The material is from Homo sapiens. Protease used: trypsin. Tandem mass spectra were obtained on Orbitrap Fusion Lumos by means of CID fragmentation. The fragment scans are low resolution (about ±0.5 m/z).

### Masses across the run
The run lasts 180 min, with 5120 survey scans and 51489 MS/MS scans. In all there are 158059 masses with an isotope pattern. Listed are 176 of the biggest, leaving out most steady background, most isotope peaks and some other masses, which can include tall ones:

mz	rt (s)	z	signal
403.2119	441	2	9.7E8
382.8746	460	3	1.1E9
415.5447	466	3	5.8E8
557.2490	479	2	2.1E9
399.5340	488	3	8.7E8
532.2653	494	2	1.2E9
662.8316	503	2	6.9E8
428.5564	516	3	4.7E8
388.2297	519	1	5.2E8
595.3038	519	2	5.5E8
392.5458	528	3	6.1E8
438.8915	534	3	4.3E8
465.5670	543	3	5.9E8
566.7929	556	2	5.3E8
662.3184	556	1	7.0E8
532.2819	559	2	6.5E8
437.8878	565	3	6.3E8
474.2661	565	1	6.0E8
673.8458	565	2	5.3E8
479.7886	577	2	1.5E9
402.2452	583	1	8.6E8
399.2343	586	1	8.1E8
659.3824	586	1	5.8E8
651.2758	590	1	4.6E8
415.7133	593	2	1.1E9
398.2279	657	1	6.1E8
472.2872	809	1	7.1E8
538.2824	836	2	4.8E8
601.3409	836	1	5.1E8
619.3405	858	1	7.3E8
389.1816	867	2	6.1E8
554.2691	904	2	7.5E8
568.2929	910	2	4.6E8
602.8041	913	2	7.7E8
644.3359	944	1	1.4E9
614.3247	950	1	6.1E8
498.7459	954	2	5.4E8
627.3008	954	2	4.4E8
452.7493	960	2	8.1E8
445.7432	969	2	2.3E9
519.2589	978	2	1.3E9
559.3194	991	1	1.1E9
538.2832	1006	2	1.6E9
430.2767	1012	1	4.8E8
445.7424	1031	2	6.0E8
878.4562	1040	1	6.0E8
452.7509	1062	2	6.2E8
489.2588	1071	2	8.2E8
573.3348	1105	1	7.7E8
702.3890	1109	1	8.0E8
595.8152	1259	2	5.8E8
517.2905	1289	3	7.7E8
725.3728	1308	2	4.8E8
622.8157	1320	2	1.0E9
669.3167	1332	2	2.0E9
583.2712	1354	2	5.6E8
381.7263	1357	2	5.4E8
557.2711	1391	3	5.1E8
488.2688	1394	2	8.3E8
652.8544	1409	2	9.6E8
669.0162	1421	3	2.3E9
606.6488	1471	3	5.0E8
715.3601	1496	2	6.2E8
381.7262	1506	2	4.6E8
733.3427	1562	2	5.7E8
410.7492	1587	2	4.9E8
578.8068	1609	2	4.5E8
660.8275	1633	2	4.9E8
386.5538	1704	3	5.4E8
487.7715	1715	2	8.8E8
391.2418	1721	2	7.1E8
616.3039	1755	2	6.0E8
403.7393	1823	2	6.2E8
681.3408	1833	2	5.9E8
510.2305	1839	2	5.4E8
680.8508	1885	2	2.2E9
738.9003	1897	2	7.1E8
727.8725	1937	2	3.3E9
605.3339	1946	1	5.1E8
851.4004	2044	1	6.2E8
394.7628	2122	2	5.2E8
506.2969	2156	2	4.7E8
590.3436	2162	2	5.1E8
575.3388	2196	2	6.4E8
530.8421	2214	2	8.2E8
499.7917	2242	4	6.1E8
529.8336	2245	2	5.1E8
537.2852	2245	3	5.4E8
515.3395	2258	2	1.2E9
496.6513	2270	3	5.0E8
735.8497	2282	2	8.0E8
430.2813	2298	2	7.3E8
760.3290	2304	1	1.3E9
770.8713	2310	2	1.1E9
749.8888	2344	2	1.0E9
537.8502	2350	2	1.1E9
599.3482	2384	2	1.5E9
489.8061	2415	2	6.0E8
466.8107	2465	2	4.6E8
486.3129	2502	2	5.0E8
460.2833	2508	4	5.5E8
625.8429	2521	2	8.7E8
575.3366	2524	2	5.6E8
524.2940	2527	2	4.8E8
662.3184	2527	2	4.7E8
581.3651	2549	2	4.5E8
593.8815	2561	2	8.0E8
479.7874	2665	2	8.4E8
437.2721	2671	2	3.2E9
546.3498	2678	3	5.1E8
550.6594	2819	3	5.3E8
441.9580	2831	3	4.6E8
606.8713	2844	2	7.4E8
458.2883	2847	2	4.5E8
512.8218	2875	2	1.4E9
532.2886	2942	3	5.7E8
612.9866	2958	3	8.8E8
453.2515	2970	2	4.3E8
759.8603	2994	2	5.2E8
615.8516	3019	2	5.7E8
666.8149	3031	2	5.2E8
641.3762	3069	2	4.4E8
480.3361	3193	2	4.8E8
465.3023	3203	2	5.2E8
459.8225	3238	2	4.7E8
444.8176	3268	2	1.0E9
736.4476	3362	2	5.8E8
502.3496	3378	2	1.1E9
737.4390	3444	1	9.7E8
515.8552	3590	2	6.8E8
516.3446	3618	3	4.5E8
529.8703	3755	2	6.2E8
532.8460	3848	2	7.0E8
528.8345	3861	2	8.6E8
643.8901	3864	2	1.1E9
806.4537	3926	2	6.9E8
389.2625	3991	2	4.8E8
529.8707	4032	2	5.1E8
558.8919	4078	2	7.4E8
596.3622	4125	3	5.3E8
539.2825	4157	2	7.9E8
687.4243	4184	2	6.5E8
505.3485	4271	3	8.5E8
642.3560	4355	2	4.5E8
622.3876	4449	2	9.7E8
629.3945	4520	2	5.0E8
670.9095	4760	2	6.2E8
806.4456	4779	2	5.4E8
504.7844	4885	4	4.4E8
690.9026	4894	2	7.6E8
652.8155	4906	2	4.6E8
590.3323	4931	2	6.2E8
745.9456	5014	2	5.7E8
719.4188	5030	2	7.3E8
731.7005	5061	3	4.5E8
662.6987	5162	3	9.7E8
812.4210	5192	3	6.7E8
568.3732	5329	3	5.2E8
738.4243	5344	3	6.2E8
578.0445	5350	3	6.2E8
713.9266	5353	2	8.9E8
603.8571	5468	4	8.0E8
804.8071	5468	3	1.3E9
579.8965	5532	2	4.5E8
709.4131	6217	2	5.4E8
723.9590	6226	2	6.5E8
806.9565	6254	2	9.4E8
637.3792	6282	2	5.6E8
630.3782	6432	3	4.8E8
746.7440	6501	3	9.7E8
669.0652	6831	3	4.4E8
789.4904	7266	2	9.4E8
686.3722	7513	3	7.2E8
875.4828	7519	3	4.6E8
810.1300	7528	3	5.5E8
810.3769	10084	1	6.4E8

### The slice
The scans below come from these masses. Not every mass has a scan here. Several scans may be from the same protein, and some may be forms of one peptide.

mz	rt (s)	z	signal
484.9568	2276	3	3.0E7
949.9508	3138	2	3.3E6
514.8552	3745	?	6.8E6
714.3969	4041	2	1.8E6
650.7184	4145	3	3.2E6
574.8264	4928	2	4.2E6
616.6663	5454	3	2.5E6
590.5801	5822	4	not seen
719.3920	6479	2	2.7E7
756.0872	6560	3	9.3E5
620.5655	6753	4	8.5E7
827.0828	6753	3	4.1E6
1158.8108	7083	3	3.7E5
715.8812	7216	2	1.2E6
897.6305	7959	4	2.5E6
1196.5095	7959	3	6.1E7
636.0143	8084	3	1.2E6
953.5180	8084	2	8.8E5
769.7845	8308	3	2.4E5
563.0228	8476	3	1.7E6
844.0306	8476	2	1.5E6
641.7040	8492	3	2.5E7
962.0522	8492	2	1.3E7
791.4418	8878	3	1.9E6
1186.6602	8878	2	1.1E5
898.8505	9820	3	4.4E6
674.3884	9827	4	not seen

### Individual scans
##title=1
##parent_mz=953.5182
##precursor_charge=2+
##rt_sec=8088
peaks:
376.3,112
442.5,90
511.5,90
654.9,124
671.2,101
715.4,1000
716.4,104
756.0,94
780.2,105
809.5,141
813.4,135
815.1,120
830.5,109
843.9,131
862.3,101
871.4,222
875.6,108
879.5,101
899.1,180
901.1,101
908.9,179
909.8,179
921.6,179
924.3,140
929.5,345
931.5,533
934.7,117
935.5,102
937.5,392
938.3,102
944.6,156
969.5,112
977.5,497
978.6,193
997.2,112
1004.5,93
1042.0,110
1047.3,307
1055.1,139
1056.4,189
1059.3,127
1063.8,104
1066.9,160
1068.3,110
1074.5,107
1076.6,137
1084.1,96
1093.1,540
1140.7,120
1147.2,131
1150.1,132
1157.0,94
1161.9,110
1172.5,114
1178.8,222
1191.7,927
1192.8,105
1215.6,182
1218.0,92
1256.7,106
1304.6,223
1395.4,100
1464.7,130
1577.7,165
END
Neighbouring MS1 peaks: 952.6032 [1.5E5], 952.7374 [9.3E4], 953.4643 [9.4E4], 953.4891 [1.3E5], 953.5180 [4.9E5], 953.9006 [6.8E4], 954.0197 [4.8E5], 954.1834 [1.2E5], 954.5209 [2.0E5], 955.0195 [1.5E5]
Rank 1: [TMT6plex]-VLC[Carbamidomethyl]LFDVDGTLTPAR 99%
Source protein: Phosphomannomutase 1 (PMM1, Q92871)
Marked peaks:
442.5: b2
715.4: y7 or b4
813.4: y8-NH3
830.5: y8
862.3: b5
929.5: y9
944.6: prec-H2O 2+
977.5: b6
978.6: b6 iso1
1076.6: b7
1191.7: y11
1192.8: y11 iso1
1304.6: y12
1464.7: y13
1577.7: y14

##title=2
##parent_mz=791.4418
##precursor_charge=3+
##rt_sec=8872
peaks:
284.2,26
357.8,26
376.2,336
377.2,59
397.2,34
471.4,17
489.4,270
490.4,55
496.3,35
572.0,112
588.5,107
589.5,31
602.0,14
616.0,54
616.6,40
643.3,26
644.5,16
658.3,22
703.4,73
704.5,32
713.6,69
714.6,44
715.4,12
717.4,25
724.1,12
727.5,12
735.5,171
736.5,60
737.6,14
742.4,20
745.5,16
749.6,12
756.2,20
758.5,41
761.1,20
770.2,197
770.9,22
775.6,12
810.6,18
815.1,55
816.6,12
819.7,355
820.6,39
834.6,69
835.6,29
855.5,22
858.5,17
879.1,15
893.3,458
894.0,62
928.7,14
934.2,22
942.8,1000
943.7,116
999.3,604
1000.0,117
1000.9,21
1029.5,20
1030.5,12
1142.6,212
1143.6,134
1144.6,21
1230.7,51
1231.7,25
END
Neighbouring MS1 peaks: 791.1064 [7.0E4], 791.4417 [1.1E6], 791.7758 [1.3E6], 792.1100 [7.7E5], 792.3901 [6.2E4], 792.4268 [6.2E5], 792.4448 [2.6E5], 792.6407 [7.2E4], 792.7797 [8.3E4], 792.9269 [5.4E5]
Rank 1: [TMT6plex]-EGDATPDNIPADIVFVLK[TMT6plex] 99%
Source protein: DnaJ homolog subfamily B member 5 (DNAJB5, O75953)
Marked peaks:
376.2: y1
377.2: y1 iso1
489.4: y2
490.4: y2 iso1
572.0: b9 2+
588.5: y3
589.5: y3 iso1
616.0: y9 2+
703.4: b5
713.6: b12 2+
717.4: y4-H2O
735.5: y4
736.5: y4 iso1
770.2: b13 2+
819.7: b14 2+
834.6: y5
893.3: b15 2+
942.8: b16 2+
999.3: b17 2+
1029.5: b8
1030.5: b8 iso1
1142.6: b9
1143.6: b9 iso1
1230.7: y9
1231.7: y9 iso1

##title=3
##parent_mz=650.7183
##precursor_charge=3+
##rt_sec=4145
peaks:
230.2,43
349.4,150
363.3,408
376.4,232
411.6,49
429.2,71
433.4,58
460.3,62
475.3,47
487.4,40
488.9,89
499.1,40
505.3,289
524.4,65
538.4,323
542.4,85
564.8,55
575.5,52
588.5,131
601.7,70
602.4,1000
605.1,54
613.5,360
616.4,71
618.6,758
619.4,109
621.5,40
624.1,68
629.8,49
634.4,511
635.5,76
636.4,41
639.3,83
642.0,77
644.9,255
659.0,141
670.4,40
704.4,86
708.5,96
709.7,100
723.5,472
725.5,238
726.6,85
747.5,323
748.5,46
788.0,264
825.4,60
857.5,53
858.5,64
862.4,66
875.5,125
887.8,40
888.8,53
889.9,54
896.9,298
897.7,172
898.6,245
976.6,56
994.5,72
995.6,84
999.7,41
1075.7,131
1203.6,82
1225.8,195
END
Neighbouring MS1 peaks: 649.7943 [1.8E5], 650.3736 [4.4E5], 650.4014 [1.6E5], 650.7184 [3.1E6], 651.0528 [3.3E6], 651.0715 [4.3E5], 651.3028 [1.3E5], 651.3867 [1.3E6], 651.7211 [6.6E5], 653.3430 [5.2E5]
Rank 1: [TMT6plex]-LRPEPPGVQLEEK[TMT6plex] 99%
Source protein: Phosphatidate phosphatase LPIN3 (LPIN3, Q9BQK8)
Marked peaks:
363.3: b4 2+
376.4: y1
460.3: b6 2+
487.4: y2-H2O
488.9: b7 2+
505.3: y2
538.4: b8 2+
564.8: y8 2+
602.4: b9 2+
613.5: y9 2+
616.4: y3-H2O
634.4: y3
635.5: y3 iso1
644.9: prec-H2O 3+
659.0: b10 2+
708.5: b4-NH3
723.5: b11 2+
725.5: b4
747.5: y4
748.5: y4 iso1
788.0: b12 2+
857.5: y5-H2O
858.5: y5-NH3
875.5: y5
976.6: b7
1075.7: b8
1203.6: b9
1225.8: y9

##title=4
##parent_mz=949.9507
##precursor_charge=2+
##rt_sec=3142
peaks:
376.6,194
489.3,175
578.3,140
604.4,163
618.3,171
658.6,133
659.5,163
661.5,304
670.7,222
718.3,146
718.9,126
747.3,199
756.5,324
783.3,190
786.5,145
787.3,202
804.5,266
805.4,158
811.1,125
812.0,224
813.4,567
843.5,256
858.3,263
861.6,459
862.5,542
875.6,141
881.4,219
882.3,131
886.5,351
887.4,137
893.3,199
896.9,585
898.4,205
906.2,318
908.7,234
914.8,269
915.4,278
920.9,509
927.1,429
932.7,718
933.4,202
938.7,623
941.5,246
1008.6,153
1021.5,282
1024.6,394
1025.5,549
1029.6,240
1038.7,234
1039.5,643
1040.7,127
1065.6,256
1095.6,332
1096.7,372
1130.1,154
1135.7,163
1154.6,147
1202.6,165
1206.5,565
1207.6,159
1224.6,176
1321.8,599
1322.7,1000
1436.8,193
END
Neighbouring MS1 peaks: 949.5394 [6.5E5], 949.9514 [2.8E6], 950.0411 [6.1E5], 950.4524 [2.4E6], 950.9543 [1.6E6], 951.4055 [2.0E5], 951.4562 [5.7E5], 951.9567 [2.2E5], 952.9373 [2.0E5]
Rank 1: NYGENPEAYNEELK[TMT6plex] 99%
Source protein: Tyrosine-protein phosphatase non-receptor type 23 (PTPN23, Q9H3S7)
Marked peaks:
489.3: y2
578.3: b5
661.5: y9 2+
787.3: b7-NH3
804.5: b7
805.4: b7 iso1
861.6: y5
1021.5: b9-NH3
1024.6: y6
1095.6: y7
1224.6: y8
1321.8: y9

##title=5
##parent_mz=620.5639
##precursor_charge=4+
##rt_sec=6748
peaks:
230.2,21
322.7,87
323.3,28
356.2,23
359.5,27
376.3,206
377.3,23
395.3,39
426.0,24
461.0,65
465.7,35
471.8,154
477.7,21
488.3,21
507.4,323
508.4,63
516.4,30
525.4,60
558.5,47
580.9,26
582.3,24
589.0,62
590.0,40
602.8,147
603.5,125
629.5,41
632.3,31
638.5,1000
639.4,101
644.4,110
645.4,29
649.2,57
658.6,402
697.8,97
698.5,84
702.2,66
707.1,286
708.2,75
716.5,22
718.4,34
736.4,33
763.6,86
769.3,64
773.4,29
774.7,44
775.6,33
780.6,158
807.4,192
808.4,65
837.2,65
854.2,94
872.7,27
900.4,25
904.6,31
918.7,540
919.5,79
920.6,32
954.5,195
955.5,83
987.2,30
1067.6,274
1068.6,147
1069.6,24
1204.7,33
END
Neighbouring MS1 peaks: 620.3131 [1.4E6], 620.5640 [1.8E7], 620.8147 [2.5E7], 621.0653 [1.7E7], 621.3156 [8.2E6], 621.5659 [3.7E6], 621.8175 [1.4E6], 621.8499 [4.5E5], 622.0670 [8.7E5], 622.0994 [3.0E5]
Rank 1: [TMT6plex]-EEFTAFLHPEEFEHMK[TMT6plex] 99%
Source protein: Reticulocalbin-1 (RCN1, Q15293)
Marked peaks:
322.7: y3 2+
376.3: y1
377.3: y1 iso1
471.8: y9 3+
488.3: b2
507.4: y2
508.4: y2 iso1
602.8: b8 2+
638.5: y8 2+
644.4: y3
645.4: y3 iso1
658.6: b14 3+
697.8: y9-H2O 2+
707.1: y9 2+ or b10-H2O 2+
718.4: b4-H2O
736.4: b4
763.6: y10 2+
773.4: y4
780.6: b11 2+
807.4: b5
808.4: b5 iso1
837.2: y11 2+
854.2: b12 2+
872.7: y12 2+
918.7: b13 2+
954.5: b6
955.5: b6 iso1
987.2: b14 2+
1067.6: b7
1068.6: b7 iso1
1204.7: b8

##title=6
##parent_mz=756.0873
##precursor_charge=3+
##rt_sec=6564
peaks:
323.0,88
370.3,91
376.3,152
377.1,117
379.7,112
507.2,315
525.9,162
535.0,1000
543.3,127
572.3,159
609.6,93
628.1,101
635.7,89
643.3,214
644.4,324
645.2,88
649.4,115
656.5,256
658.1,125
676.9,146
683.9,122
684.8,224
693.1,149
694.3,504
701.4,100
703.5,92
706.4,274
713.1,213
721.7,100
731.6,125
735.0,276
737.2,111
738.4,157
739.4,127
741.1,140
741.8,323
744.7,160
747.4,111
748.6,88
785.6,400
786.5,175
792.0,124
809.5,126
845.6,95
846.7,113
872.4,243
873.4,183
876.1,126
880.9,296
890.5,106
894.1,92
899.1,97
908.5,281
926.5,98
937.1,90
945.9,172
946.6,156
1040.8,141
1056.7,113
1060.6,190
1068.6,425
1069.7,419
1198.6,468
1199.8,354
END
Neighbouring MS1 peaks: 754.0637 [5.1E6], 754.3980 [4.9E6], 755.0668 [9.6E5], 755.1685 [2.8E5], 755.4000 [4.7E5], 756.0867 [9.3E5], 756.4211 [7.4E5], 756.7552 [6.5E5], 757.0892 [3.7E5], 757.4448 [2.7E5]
Rank 1: [TMT6plex]-VVDIELNGEPVDLHMK[TMT6plex] 99%
Source protein: Phosphatidate phosphatase LPIN3 (LPIN3, Q9BQK8)
Marked peaks:
376.3: y1
507.2: y2
535.0: y7 2+ or b8 2+
543.3: b3
628.1: y9 2+
644.4: y3
645.2: y3 iso1
656.5: b4
684.8: y10 2+
741.8: y11 2+
785.6: b5
786.5: b5 iso1
872.4: y5
880.9: b14 2+
937.1: b15-H2O 2+
1068.6: y7
1198.6: b9
1199.8: b9 iso1

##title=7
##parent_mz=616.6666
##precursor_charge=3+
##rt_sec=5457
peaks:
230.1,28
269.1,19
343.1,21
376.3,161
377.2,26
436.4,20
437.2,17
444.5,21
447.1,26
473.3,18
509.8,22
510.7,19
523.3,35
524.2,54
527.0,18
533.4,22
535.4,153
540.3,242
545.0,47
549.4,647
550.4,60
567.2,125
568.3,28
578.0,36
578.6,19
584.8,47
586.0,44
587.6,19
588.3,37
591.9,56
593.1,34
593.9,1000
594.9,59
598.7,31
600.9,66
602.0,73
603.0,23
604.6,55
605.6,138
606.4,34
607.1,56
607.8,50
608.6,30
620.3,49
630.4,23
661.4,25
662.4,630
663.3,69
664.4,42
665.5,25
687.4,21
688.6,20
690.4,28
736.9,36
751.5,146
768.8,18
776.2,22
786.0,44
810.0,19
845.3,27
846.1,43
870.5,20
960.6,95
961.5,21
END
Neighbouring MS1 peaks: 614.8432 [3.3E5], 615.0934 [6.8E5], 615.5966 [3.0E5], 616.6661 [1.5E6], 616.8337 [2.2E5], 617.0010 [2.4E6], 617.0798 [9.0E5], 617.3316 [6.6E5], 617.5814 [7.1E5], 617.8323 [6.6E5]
Rank 1: [TMT6plex]-IFGDPNSHMPFK[TMT6plex] 99%
Source protein: Telomeric repeat-binding factor 1 (TERF1, P54274)
Marked peaks:
376.3: y1
377.2: y1 iso1
523.3: y2
540.3: b8-H2O 2+
549.4: b8 2+
593.9: y8 2+
605.6: b9-H2O 2+
620.3: y3
662.4: b4
736.9: b11 2+
751.5: y4
960.6: b7
961.5: b7 iso1

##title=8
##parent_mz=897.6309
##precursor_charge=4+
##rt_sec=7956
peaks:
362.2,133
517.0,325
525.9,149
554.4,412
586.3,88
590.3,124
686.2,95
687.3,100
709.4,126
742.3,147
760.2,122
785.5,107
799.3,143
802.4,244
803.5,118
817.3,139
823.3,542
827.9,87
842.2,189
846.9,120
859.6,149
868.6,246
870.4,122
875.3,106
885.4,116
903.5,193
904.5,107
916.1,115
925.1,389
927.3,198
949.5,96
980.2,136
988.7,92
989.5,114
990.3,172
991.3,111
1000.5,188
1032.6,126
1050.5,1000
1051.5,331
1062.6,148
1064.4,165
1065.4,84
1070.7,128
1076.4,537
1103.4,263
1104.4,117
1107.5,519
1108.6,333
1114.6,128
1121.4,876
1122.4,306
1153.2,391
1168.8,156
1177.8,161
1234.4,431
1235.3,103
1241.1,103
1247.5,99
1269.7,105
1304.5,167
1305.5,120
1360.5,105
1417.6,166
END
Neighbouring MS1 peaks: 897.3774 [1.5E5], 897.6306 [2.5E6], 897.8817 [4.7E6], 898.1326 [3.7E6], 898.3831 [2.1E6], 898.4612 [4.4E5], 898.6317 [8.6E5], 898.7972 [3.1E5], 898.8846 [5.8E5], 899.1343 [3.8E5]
Rank 1: [TMT6plex]-INETDTFGPGDDDEIQFDDIGDDDEDIDDI 90%
Source protein: Eukaryotic translation initiation factor 1A, Y-chromosomal (EIF1AY, O14602) (or a close relative)
Marked peaks:
362.2: y3
554.4: b8 2+
586.3: b3
590.3: y5
687.3: b4
802.4: b5
803.5: b5 iso1
885.4: b6-H2O
903.5: b6
904.5: b6 iso1
916.1: b15-H2O 2+
925.1: b15 2+
949.5: y8
980.2: b16-H2O 2+
1050.5: b7
1051.5: b7 iso1
1062.6: b17 2+
1064.4: y9
1065.4: y9 iso1
1103.4: y10-H2O
1104.4: y10-H2O iso1
1107.5: b8
1108.6: b8 iso1
1121.4: y10
1122.4: y10 iso1
1177.8: b19 2+
1234.4: y11 or b20 2+

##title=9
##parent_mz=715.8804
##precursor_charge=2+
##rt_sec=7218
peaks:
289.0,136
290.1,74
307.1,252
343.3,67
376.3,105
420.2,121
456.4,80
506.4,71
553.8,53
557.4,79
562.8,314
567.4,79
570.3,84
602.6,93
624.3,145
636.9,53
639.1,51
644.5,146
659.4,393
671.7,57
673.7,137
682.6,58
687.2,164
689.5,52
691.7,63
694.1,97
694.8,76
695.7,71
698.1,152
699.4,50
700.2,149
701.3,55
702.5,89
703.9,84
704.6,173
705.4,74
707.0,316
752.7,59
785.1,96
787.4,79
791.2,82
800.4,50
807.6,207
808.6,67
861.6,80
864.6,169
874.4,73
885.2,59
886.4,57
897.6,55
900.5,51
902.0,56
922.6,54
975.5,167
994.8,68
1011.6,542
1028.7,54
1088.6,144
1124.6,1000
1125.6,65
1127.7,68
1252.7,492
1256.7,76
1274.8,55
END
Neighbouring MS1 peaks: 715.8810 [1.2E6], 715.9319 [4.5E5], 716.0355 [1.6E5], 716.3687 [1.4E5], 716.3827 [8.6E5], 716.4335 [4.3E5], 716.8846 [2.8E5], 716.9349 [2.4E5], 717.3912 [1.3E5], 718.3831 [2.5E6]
Rank 1: [TMT6plex]-LLTSYGFIQC[Carbamidomethyl] 99%
Source protein: Cold shock domain-containing protein E1 (CSDE1, O75534)
Marked peaks:
307.1: y2
343.3: b1
420.2: y3
456.4: b2
557.4: b3
567.4: y4
624.3: y5
644.5: b4
707.0: prec-H2O 2+
787.4: y6
807.6: b5
808.6: b5 iso1
864.6: b6
874.4: y7
975.5: y8
1011.6: b7
1088.6: y9
1124.6: b8
1125.6: b8 iso1
1252.7: b9

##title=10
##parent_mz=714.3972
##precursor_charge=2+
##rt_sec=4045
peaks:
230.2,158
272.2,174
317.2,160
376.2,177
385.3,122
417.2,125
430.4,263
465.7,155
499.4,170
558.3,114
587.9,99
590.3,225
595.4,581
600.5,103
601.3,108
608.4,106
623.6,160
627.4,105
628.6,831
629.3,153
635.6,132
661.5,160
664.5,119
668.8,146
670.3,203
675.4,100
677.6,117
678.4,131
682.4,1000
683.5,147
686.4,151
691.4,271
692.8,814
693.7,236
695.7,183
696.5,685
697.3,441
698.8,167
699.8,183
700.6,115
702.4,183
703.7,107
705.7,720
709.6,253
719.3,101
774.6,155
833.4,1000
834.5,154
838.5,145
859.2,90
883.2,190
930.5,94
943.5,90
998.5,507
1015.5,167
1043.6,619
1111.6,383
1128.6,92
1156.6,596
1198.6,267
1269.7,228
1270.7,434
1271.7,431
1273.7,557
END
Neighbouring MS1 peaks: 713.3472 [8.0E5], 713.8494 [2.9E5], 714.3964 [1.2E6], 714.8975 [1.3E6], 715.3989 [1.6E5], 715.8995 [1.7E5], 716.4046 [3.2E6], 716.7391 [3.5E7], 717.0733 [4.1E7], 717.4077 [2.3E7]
Rank 1: [TMT6plex]-SIC[Carbamidomethyl]ENPIIPR 99%
Source protein: Filamin-binding LIM protein 1 (FBLIM1, Q8WUP2)
Marked peaks:
272.2: y2
317.2: b1
385.3: y3
430.4: b2
590.3: b3
595.4: y5
691.4: a4
705.7: prec-H2O 2+
709.6: y6
719.3: b4
833.4: b5
834.5: b5 iso1
838.5: y7
930.5: b6
998.5: y8
1043.6: b7
1111.6: y9
1156.6: b8

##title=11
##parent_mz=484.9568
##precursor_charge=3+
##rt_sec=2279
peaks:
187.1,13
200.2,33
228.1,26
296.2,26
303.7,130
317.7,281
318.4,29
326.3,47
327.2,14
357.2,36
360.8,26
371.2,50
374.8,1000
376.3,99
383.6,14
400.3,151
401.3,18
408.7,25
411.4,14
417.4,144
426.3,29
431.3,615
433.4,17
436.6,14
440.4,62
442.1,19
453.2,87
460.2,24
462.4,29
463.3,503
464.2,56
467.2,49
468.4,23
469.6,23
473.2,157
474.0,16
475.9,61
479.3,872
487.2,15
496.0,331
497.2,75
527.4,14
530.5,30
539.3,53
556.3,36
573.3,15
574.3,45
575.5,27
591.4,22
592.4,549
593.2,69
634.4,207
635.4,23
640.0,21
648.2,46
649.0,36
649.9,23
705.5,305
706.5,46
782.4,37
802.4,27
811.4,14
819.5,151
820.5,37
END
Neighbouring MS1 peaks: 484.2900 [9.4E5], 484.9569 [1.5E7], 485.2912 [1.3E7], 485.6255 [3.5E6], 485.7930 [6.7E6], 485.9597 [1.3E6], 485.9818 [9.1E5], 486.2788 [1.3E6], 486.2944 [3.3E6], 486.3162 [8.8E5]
Rank 1: [TMT6plex]-AVPHNLESK[TMT6plex] 99%
Source protein: Cold shock domain-containing protein E1 (CSDE1, O75534)
Marked peaks:
317.7: b4 2+
374.8: b5 2+
376.3: y1
400.3: b2
401.3: b2 iso1
431.3: b6 2+
463.3: y2
464.2: y2 iso1
496.0: b7 2+
592.4: y3
634.4: b4
635.4: b4 iso1
705.5: y4
706.5: y4 iso1
819.5: y5
820.5: y5 iso1

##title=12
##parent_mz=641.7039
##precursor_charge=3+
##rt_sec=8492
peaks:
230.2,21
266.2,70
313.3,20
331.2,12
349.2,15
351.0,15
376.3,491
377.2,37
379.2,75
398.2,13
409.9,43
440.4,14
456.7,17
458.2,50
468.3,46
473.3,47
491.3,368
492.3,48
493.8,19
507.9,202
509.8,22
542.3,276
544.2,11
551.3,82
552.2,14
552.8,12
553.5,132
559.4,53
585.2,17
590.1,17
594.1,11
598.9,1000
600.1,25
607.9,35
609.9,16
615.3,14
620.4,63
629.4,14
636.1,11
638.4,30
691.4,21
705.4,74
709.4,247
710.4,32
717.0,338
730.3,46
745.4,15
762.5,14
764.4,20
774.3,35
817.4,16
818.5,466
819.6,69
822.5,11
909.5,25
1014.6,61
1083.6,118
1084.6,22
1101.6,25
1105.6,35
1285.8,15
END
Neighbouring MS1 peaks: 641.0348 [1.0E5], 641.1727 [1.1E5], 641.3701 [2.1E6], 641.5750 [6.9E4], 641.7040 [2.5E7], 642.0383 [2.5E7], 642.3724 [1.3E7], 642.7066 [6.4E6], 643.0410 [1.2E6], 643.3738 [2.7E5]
Rank 1: [TMT6plex]-FDNVLPVSLAFDK[TMT6plex] 99%
Source protein: Ubiquitin-like modifier-activating enzyme ATG7 (ATG7, O95352)
Marked peaks:
376.3: y1
458.2: b6 2+
473.3: y2-H2O
491.3: y2
492.3: b2
507.9: b7 2+
542.3: b8-H2O 2+
551.3: b8 2+
553.5: y8 2+
598.9: b9-H2O 2+
607.9: b9 2+
620.4: y3-H2O
638.4: y3
691.4: y4-H2O
705.4: b4
709.4: y4
710.4: y4 iso1
818.5: b5
819.6: b5 iso1
909.5: y6
1014.6: b7
1083.6: b8-H2O
1101.6: b8
1105.6: y8

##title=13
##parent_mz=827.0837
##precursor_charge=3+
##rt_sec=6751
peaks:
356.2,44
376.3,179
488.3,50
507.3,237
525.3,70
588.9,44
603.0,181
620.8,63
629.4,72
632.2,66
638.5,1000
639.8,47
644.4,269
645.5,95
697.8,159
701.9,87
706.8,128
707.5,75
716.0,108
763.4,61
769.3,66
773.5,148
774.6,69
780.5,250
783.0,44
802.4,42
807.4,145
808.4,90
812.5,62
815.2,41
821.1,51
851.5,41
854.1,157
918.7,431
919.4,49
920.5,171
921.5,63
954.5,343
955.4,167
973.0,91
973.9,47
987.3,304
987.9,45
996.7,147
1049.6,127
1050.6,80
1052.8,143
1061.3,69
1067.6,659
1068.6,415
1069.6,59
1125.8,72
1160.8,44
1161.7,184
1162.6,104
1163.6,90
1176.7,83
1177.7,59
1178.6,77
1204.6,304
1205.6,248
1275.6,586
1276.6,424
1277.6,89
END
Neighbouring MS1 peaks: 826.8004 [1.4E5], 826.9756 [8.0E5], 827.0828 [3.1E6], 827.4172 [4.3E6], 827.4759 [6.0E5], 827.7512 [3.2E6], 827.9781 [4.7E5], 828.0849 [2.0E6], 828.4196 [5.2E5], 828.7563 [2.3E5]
The same neutral mass as scan 5, at another charge and at about the same time. Shared peaks include scan 5's b13 2+, b14 2+, y1, y2, y3, y4, y8 2+ and y10 2+.
Rank 1: [TMT6plex]-EEFTAFLHPEEFEHMK[TMT6plex] 99%
Source protein: Reticulocalbin-1 (RCN1, Q15293)
Marked peaks:
376.3: y1
488.3: b2
507.3: y2
525.3: y6 2+
603.0: b8 2+
629.4: y8-H2O 2+
638.5: y8 2+
644.4: y3
645.5: y3 iso1
697.8: y9-H2O 2+
706.8: y9 2+ or b10-H2O 2+
716.0: b10 2+
763.4: y10 2+
773.5: y4
774.6: y4 iso1
780.5: b11 2+
807.4: b5
808.4: b5 iso1
821.1: prec-H2O 3+
854.1: b12 2+
918.7: b13 2+
920.5: y5
921.5: y5 iso1
954.5: b6
955.4: b6 iso1
987.3: b14 2+
996.7: y14 2+
1049.6: y6
1050.6: y6 iso1
1061.3: y15 2+
1067.6: b7
1068.6: b7 iso1
1178.6: y7
1204.6: b8
1205.6: b8 iso1
1275.6: y8
1276.6: y8 iso1

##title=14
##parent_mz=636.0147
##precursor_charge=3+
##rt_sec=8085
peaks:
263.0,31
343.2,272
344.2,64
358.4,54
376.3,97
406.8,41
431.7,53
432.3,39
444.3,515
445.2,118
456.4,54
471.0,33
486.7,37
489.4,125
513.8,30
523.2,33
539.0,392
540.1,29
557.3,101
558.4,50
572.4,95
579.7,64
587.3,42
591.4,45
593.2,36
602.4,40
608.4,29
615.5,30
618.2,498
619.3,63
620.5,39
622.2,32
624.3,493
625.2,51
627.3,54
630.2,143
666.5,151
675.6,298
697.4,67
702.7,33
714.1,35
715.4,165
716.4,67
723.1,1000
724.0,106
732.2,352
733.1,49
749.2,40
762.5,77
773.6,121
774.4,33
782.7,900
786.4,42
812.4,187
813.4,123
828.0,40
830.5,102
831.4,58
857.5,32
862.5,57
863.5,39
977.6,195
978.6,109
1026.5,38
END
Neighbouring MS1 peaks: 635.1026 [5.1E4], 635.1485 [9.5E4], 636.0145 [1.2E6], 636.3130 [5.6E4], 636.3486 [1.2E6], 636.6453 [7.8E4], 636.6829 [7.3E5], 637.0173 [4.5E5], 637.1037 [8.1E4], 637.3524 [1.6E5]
The same neutral mass as scan 1, at another charge and at about the same time. Shared peaks include scan 1's b5, b6 and y8.
Rank 1: [TMT6plex]-VLC[Carbamidomethyl]LFDVDGTLTPAR 99%
Source protein: Phosphomannomutase 1 (PMM1, Q92871)
Marked peaks:
343.2: y3
444.3: y4
445.2: y4 iso1
489.4: b6 2+
539.0: b7 2+
557.3: y5
558.4: y5 iso1
602.4: b3
630.2: prec-H2O 3+
666.5: b10-H2O 2+
675.6: b10 2+
715.4: y7 or b4
723.1: b11-H2O 2+
732.2: b11 2+
773.6: b12-H2O 2+
782.7: b12 2+
812.4: y8-H2O
813.4: y8-H2O iso1
830.5: y8
831.4: y8 iso1
862.5: b5
863.5: b5 iso1
977.6: b6
978.6: b6 iso1
1026.5: y10-H2O

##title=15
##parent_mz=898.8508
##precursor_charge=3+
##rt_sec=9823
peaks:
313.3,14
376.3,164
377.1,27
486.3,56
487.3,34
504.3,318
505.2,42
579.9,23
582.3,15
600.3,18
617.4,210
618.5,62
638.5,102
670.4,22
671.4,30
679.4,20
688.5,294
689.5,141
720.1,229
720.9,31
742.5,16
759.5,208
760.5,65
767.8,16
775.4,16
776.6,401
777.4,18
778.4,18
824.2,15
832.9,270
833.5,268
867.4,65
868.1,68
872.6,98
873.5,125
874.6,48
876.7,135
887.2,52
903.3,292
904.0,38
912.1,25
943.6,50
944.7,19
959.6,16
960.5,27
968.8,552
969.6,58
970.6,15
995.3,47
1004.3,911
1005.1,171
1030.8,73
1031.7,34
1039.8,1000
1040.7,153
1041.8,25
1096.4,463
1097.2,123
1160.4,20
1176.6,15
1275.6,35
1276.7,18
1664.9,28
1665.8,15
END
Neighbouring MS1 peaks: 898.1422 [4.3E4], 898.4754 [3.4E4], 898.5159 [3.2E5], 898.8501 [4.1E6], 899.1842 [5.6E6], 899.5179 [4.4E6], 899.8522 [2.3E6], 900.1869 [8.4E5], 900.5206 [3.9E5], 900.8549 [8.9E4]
Rank 1: [TMT6plex]-NTSELVSSEVYLLSALAALQK[TMT6plex] 99%
Source protein: HEAT repeat-containing protein 1 (HEATR1, Q9H583)
Marked peaks:
376.3: y1
377.1: y1 iso1
486.3: y2-H2O
504.3: y2
505.2: y2 iso1
617.4: y3
618.5: y3 iso1
638.5: b10 2+
670.4: y4-H2O
671.4: y4-NH3
688.5: y4
689.5: y4 iso1
720.1: b11 2+
759.5: y5
760.5: y5 iso1
776.6: b12 2+
832.9: b13 2+
867.4: b14-H2O 2+
872.6: y6
873.5: b6
874.6: b6 iso1
876.7: b14 2+
903.3: b15-H2O 2+ or y15-NH3 2+
943.6: y7
944.7: y7 iso1
960.5: b7
968.8: b16 2+
995.3: b17-H2O 2+
1004.3: b17 2+
1039.8: b18 2+
1096.4: b19 2+
1160.4: b20 2+
1176.6: b9
1275.6: b10
1276.7: b10 iso1
1664.9: b13
1665.8: b13 iso1

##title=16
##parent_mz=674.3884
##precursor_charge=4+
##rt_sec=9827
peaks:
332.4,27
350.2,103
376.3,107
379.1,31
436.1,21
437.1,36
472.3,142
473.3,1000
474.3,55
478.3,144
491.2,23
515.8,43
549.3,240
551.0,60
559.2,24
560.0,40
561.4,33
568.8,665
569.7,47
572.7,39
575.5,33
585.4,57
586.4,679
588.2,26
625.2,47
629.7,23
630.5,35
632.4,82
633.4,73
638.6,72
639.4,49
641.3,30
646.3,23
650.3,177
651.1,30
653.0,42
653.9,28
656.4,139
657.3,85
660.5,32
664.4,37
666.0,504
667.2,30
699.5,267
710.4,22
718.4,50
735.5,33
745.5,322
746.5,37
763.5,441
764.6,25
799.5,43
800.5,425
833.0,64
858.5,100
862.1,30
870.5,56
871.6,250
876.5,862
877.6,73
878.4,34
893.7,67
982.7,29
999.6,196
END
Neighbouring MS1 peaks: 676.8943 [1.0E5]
Rank 1: [TMT6plex]-NTSELVSSEVYLLSALAALQK[TMT6plex] 70%; or another sequence or form 30%
Source protein: HEAT repeat-containing protein 1 (HEATR1, Q9H583), if the peptide is right
Marked peaks:
376.3: y1
472.3: y7 2+
876.5: b14 2+

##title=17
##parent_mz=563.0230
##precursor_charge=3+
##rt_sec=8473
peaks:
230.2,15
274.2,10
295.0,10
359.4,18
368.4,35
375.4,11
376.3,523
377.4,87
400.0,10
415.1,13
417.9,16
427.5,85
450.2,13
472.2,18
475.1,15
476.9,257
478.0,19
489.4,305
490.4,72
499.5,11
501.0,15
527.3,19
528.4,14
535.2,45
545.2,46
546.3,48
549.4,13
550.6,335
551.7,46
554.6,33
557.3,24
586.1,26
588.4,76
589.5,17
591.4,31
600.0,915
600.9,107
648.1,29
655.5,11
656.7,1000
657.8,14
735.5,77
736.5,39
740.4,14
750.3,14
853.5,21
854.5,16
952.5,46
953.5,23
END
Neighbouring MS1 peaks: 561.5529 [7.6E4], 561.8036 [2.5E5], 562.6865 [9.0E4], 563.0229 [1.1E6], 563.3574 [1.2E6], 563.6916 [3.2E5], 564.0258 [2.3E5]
Relative to scan 2, this peptide measures about 685.26 Da lighter. Recurring here: scan 2's y1, y2, y3 and y4. Shifted by that mass, divided by the ion's charge: scan 2's b13 2+ to 427.5 (b6 2+ here), b14 2+ to 476.9 (b7 2+ here), b15 2+ to 550.6 (b8 2+ here), b16 2+ to 600.0 (b9 2+ here), b17 2+ to 656.7 (b10 2+ here).
Rank 1: [TMT6plex]-NIPADIVFVLK[TMT6plex] 99%
Source protein: DnaJ homolog subfamily B member 5 (DNAJB5, O75953) (or a close relative)
Marked peaks:
368.4: y4 2+
376.3: y1
377.4: y1 iso1
427.5: b6 2+
476.9: b7 2+
489.4: y2
490.4: y2 iso1
550.6: b8 2+
588.4: y3
589.5: y3 iso1
600.0: b9 2+
656.7: b10 2+
735.5: y4
736.5: y4 iso1
740.4: b5
853.5: b6
952.5: b7
953.5: b7 iso1

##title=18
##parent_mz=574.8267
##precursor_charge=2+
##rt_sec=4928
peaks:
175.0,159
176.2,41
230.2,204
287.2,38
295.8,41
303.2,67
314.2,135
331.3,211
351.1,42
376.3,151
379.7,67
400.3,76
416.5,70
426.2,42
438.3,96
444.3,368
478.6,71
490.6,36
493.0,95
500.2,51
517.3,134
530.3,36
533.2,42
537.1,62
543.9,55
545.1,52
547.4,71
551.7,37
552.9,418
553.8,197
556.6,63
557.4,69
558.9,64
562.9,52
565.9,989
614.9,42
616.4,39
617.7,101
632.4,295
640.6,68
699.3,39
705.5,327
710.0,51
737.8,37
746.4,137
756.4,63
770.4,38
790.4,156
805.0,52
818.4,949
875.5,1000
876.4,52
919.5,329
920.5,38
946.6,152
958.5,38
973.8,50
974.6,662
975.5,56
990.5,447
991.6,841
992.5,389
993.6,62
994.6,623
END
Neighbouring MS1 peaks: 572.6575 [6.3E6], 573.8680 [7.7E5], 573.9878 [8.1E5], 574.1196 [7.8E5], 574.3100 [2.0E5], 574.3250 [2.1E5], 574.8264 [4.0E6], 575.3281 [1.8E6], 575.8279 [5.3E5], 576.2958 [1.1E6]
Rank 1: [TMT6plex]-TLMGWGVR 99%
Source protein: Ubiquitin-like modifier-activating enzyme ATG7 (ATG7, O95352)
Marked peaks:
175.0: y1
303.2: a1
314.2: y3-NH3
331.3: y3 or b1
444.3: b2
500.2: y4-NH3
517.3: y4
547.4: a3
565.9: prec-H2O 2+
632.4: b4
705.5: y6
790.4: a5
818.4: y7
875.5: b6
876.4: b6 iso1
946.6: a7
974.6: b7
975.5: b7 iso1

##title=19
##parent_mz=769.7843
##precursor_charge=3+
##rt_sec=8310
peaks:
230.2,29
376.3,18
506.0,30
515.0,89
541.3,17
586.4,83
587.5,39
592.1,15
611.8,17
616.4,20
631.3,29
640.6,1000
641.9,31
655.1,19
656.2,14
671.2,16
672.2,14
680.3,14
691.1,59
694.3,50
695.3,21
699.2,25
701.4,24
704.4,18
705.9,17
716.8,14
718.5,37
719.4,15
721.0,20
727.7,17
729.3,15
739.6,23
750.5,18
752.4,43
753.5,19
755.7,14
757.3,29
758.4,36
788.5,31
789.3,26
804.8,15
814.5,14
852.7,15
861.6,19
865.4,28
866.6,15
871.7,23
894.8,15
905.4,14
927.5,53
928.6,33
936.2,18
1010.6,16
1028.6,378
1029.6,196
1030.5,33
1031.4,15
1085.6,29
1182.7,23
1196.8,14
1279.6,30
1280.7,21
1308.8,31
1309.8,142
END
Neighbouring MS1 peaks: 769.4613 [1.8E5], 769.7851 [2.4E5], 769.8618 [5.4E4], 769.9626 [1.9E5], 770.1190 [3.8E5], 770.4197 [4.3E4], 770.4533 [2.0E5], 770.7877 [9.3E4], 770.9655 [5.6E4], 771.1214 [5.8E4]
Rank 1: [TMT6plex]-IC[Carbamidomethyl]IPTITPPPSLSDPLK[TMT6plex] 99%
Source protein: Ankyrin repeat domain-containing protein 12 (ANKRD12, Q6UB98)
Marked peaks:
515.0: b7 2+
586.4: y3
587.5: y3 iso1
616.4: b3
631.3: y10-H2O 2+
640.6: y10 2+
691.1: y11 2+
701.4: y4
788.5: y5
927.5: b6
928.6: b6 iso1
1028.6: b7
1029.6: b7 iso1
1085.6: y8
1182.7: y9
1279.6: y10
1280.7: y10 iso1

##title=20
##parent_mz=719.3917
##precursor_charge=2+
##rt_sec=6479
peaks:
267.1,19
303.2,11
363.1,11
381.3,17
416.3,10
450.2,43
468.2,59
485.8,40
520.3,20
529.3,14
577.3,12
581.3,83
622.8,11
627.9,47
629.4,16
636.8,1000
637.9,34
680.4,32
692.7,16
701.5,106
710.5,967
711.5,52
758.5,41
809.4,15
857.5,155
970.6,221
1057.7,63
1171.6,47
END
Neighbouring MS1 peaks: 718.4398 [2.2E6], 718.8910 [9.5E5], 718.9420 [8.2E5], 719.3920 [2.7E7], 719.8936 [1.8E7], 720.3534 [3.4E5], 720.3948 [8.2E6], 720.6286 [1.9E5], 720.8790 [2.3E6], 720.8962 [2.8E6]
Rank 1: [TMT6plex]-ATNIEVLSNTF 99%
Source protein: Cold shock domain-containing protein E1 (CSDE1, O75534)
Marked peaks:
267.1: y2
450.2: y4-H2O
468.2: y4
581.3: y5
629.4: b4
680.4: y6
710.5: prec-H2O 2+
758.5: b5
857.5: b6
970.6: b7
1057.7: b8
1171.6: b9

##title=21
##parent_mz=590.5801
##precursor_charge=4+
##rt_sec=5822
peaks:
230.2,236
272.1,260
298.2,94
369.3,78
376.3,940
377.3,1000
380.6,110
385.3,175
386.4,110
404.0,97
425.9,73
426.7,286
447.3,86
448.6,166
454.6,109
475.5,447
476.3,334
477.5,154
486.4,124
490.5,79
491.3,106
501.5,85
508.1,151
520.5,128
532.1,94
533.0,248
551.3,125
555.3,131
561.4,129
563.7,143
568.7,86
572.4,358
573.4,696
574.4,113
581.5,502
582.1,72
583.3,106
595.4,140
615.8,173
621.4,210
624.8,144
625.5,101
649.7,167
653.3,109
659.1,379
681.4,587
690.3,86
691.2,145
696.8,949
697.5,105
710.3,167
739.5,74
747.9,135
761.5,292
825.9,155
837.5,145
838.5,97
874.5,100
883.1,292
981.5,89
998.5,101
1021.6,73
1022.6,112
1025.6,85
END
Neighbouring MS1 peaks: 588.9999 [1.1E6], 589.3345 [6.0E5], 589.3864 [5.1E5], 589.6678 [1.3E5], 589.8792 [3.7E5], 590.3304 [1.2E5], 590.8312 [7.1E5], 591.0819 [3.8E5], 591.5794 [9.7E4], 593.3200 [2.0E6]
Against scan 10, this peptide measures about 931.51 Da heavier. Shared peaks include that scan's y2, y3, y5 and y8.
Rank 1: [TMT6plex]-K[TMT6plex]FAPVC[Carbamidomethyl]SIC[Carbamidomethyl]ENPIIPR 99%
Source protein: Filamin-binding LIM protein 1 (FBLIM1, Q8WUP2)
Marked peaks:
272.1: y2
298.2: y5 2+
385.3: y3
501.5: b5 2+
581.5: b6 2+
595.4: y5
624.8: b7 2+
681.4: b8 2+
761.5: b9 2+
825.9: b10 2+
883.1: b11 2+
998.5: y8

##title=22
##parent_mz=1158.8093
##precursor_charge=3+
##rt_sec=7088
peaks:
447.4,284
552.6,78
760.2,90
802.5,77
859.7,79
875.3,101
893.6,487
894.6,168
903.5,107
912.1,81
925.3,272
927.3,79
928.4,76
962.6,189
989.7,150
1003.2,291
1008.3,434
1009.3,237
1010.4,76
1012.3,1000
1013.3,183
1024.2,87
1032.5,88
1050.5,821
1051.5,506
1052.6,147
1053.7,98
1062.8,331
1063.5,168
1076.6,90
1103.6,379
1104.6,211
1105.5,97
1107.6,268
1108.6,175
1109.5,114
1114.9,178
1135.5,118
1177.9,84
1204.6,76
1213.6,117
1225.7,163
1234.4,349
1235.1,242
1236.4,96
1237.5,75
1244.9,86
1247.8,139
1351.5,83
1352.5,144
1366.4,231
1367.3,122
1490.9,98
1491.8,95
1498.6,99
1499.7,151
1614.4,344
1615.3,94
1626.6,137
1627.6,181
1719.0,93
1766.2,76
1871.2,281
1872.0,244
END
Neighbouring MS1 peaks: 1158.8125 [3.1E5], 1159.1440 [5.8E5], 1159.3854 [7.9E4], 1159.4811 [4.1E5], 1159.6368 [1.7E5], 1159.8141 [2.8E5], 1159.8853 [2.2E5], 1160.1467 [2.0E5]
Compared with scan 8, this peptide measures about 113.09 Da lighter. The peaks in common include that scan's b5, b6, b7, b8, b15 2+, b17 2+ and b19 2+. Shifted by that mass: scan 8's y10 to 1008.3 (y9 here).
Rank 1: [TMT6plex]-INETDTFGPGDDDEIQFDDIGDDDEDIDD 90%
Source protein: Eukaryotic translation initiation factor 1A, Y-chromosomal (EIF1AY, O14602) (or a close relative)
Marked peaks:
802.5: b5
903.5: b6
925.3: b15 2+
1008.3: y9
1009.3: y9 iso1
1032.5: b7-H2O
1050.5: b7
1051.5: b7 iso1
1062.8: b17 2+
1107.6: b8
1108.6: b8 iso1
1177.9: b19 2+
1204.6: b9
1234.4: b20 2+
1236.4: y11
1237.5: y11 iso1
1351.5: y12
1490.9: b25-H2O 2+
1498.6: y13
1499.7: b25 2+
1626.6: y14

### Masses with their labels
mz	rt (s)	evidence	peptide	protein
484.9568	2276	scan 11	[TMT6plex]-AVPHNLESK[TMT6plex]	CSDE1
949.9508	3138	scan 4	NYGENPEAYNEELK[TMT6plex]	PTPN23
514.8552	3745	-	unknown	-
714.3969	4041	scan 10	[TMT6plex]-SIC[Carbamidomethyl]ENPIIPR	FBLIM1
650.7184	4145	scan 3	[TMT6plex]-LRPEPPGVQLEEK[TMT6plex]	LPIN3
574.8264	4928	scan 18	[TMT6plex]-TLMGWGVR	ATG7
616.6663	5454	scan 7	[TMT6plex]-IFGDPNSHMPFK[TMT6plex]	TERF1
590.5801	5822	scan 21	[TMT6plex]-K[TMT6plex]FAPVC[Carbamidomethyl]SIC[Carbamidomethyl]ENPIIPR	FBLIM1
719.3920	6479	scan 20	[TMT6plex]-ATNIEVLSNTF	CSDE1
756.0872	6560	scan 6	[TMT6plex]-VVDIELNGEPVDLHMK[TMT6plex]	LPIN3
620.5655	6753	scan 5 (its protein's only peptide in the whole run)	[TMT6plex]-EEFTAFLHPEEFEHMK[TMT6plex]	RCN1 (rests on one peptide)
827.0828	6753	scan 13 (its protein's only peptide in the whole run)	[TMT6plex]-EEFTAFLHPEEFEHMK[TMT6plex]	RCN1 (rests on one peptide)
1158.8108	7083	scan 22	[TMT6plex]-INETDTFGPGDDDEIQFDDIGDDDEDIDD	EIF1AY (or a close relative)
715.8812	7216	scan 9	[TMT6plex]-LLTSYGFIQC[Carbamidomethyl]	CSDE1
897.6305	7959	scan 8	[TMT6plex]-INETDTFGPGDDDEIQFDDIGDDDEDIDDI	EIF1AY (or a close relative)
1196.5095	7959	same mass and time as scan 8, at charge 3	[TMT6plex]-INETDTFGPGDDDEIQFDDIGDDDEDIDDI	EIF1AY (or a close relative)
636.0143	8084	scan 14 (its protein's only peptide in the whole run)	[TMT6plex]-VLC[Carbamidomethyl]LFDVDGTLTPAR	PMM1 (rests on one peptide)
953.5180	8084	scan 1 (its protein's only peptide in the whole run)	[TMT6plex]-VLC[Carbamidomethyl]LFDVDGTLTPAR	PMM1 (rests on one peptide)
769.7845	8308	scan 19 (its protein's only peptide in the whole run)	[TMT6plex]-IC[Carbamidomethyl]IPTITPPPSLSDPLK[TMT6plex]	ANKRD12 (rests on one peptide)
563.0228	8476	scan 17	[TMT6plex]-NIPADIVFVLK[TMT6plex]	DNAJB5 (or a close relative)
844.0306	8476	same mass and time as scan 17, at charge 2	[TMT6plex]-NIPADIVFVLK[TMT6plex]	DNAJB5 (or a close relative)
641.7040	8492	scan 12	[TMT6plex]-FDNVLPVSLAFDK[TMT6plex]	ATG7
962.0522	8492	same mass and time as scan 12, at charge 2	[TMT6plex]-FDNVLPVSLAFDK[TMT6plex]	ATG7
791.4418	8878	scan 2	[TMT6plex]-EGDATPDNIPADIVFVLK[TMT6plex]	DNAJB5
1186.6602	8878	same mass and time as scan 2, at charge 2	[TMT6plex]-EGDATPDNIPADIVFVLK[TMT6plex]	DNAJB5
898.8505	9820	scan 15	[TMT6plex]-NTSELVSSEVYLLSALAALQK[TMT6plex]	HEATR1
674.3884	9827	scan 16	[TMT6plex]-NTSELVSSEVYLLSALAALQK[TMT6plex] (uncertain)	HEATR1, if the peptide is right

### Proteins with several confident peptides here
- Scans 2 and 17: 2 peptides of DnaJ homolog subfamily B member 5 (DNAJB5, O75953). These scans cover residues 230-247 of its 348 residues. 1 of the peptides could also come from a close relative.
- Scans 3 and 6: 2 peptides of Phosphatidate phosphatase LPIN3 (LPIN3, Q9BQK8). These scans cover residues 64-79 and 180-192 of its 851 residues.
- Scans 8 and 22: 2 peptides of Eukaryotic translation initiation factor 1A, Y-chromosomal (EIF1AY, O14602). These scans cover residues 115-144 of its 144 residues. Each could also come from a close relative.
- Scans 9, 11 and 20: 3 peptides of Cold shock domain-containing protein E1 (CSDE1, O75534). These scans cover residues 33-42, 107-115 and 331-341 of its 798 residues.
- Scans 10 and 21: 2 peptides of Filamin-binding LIM protein 1 (FBLIM1, Q8WUP2). These scans cover residues 298-313 of its 373 residues.
- Scans 12 and 18: 2 peptides of Ubiquitin-like modifier-activating enzyme ATG7 (ATG7, O95352). These scans cover residues 373-380 and 633-645 of its 703 residues.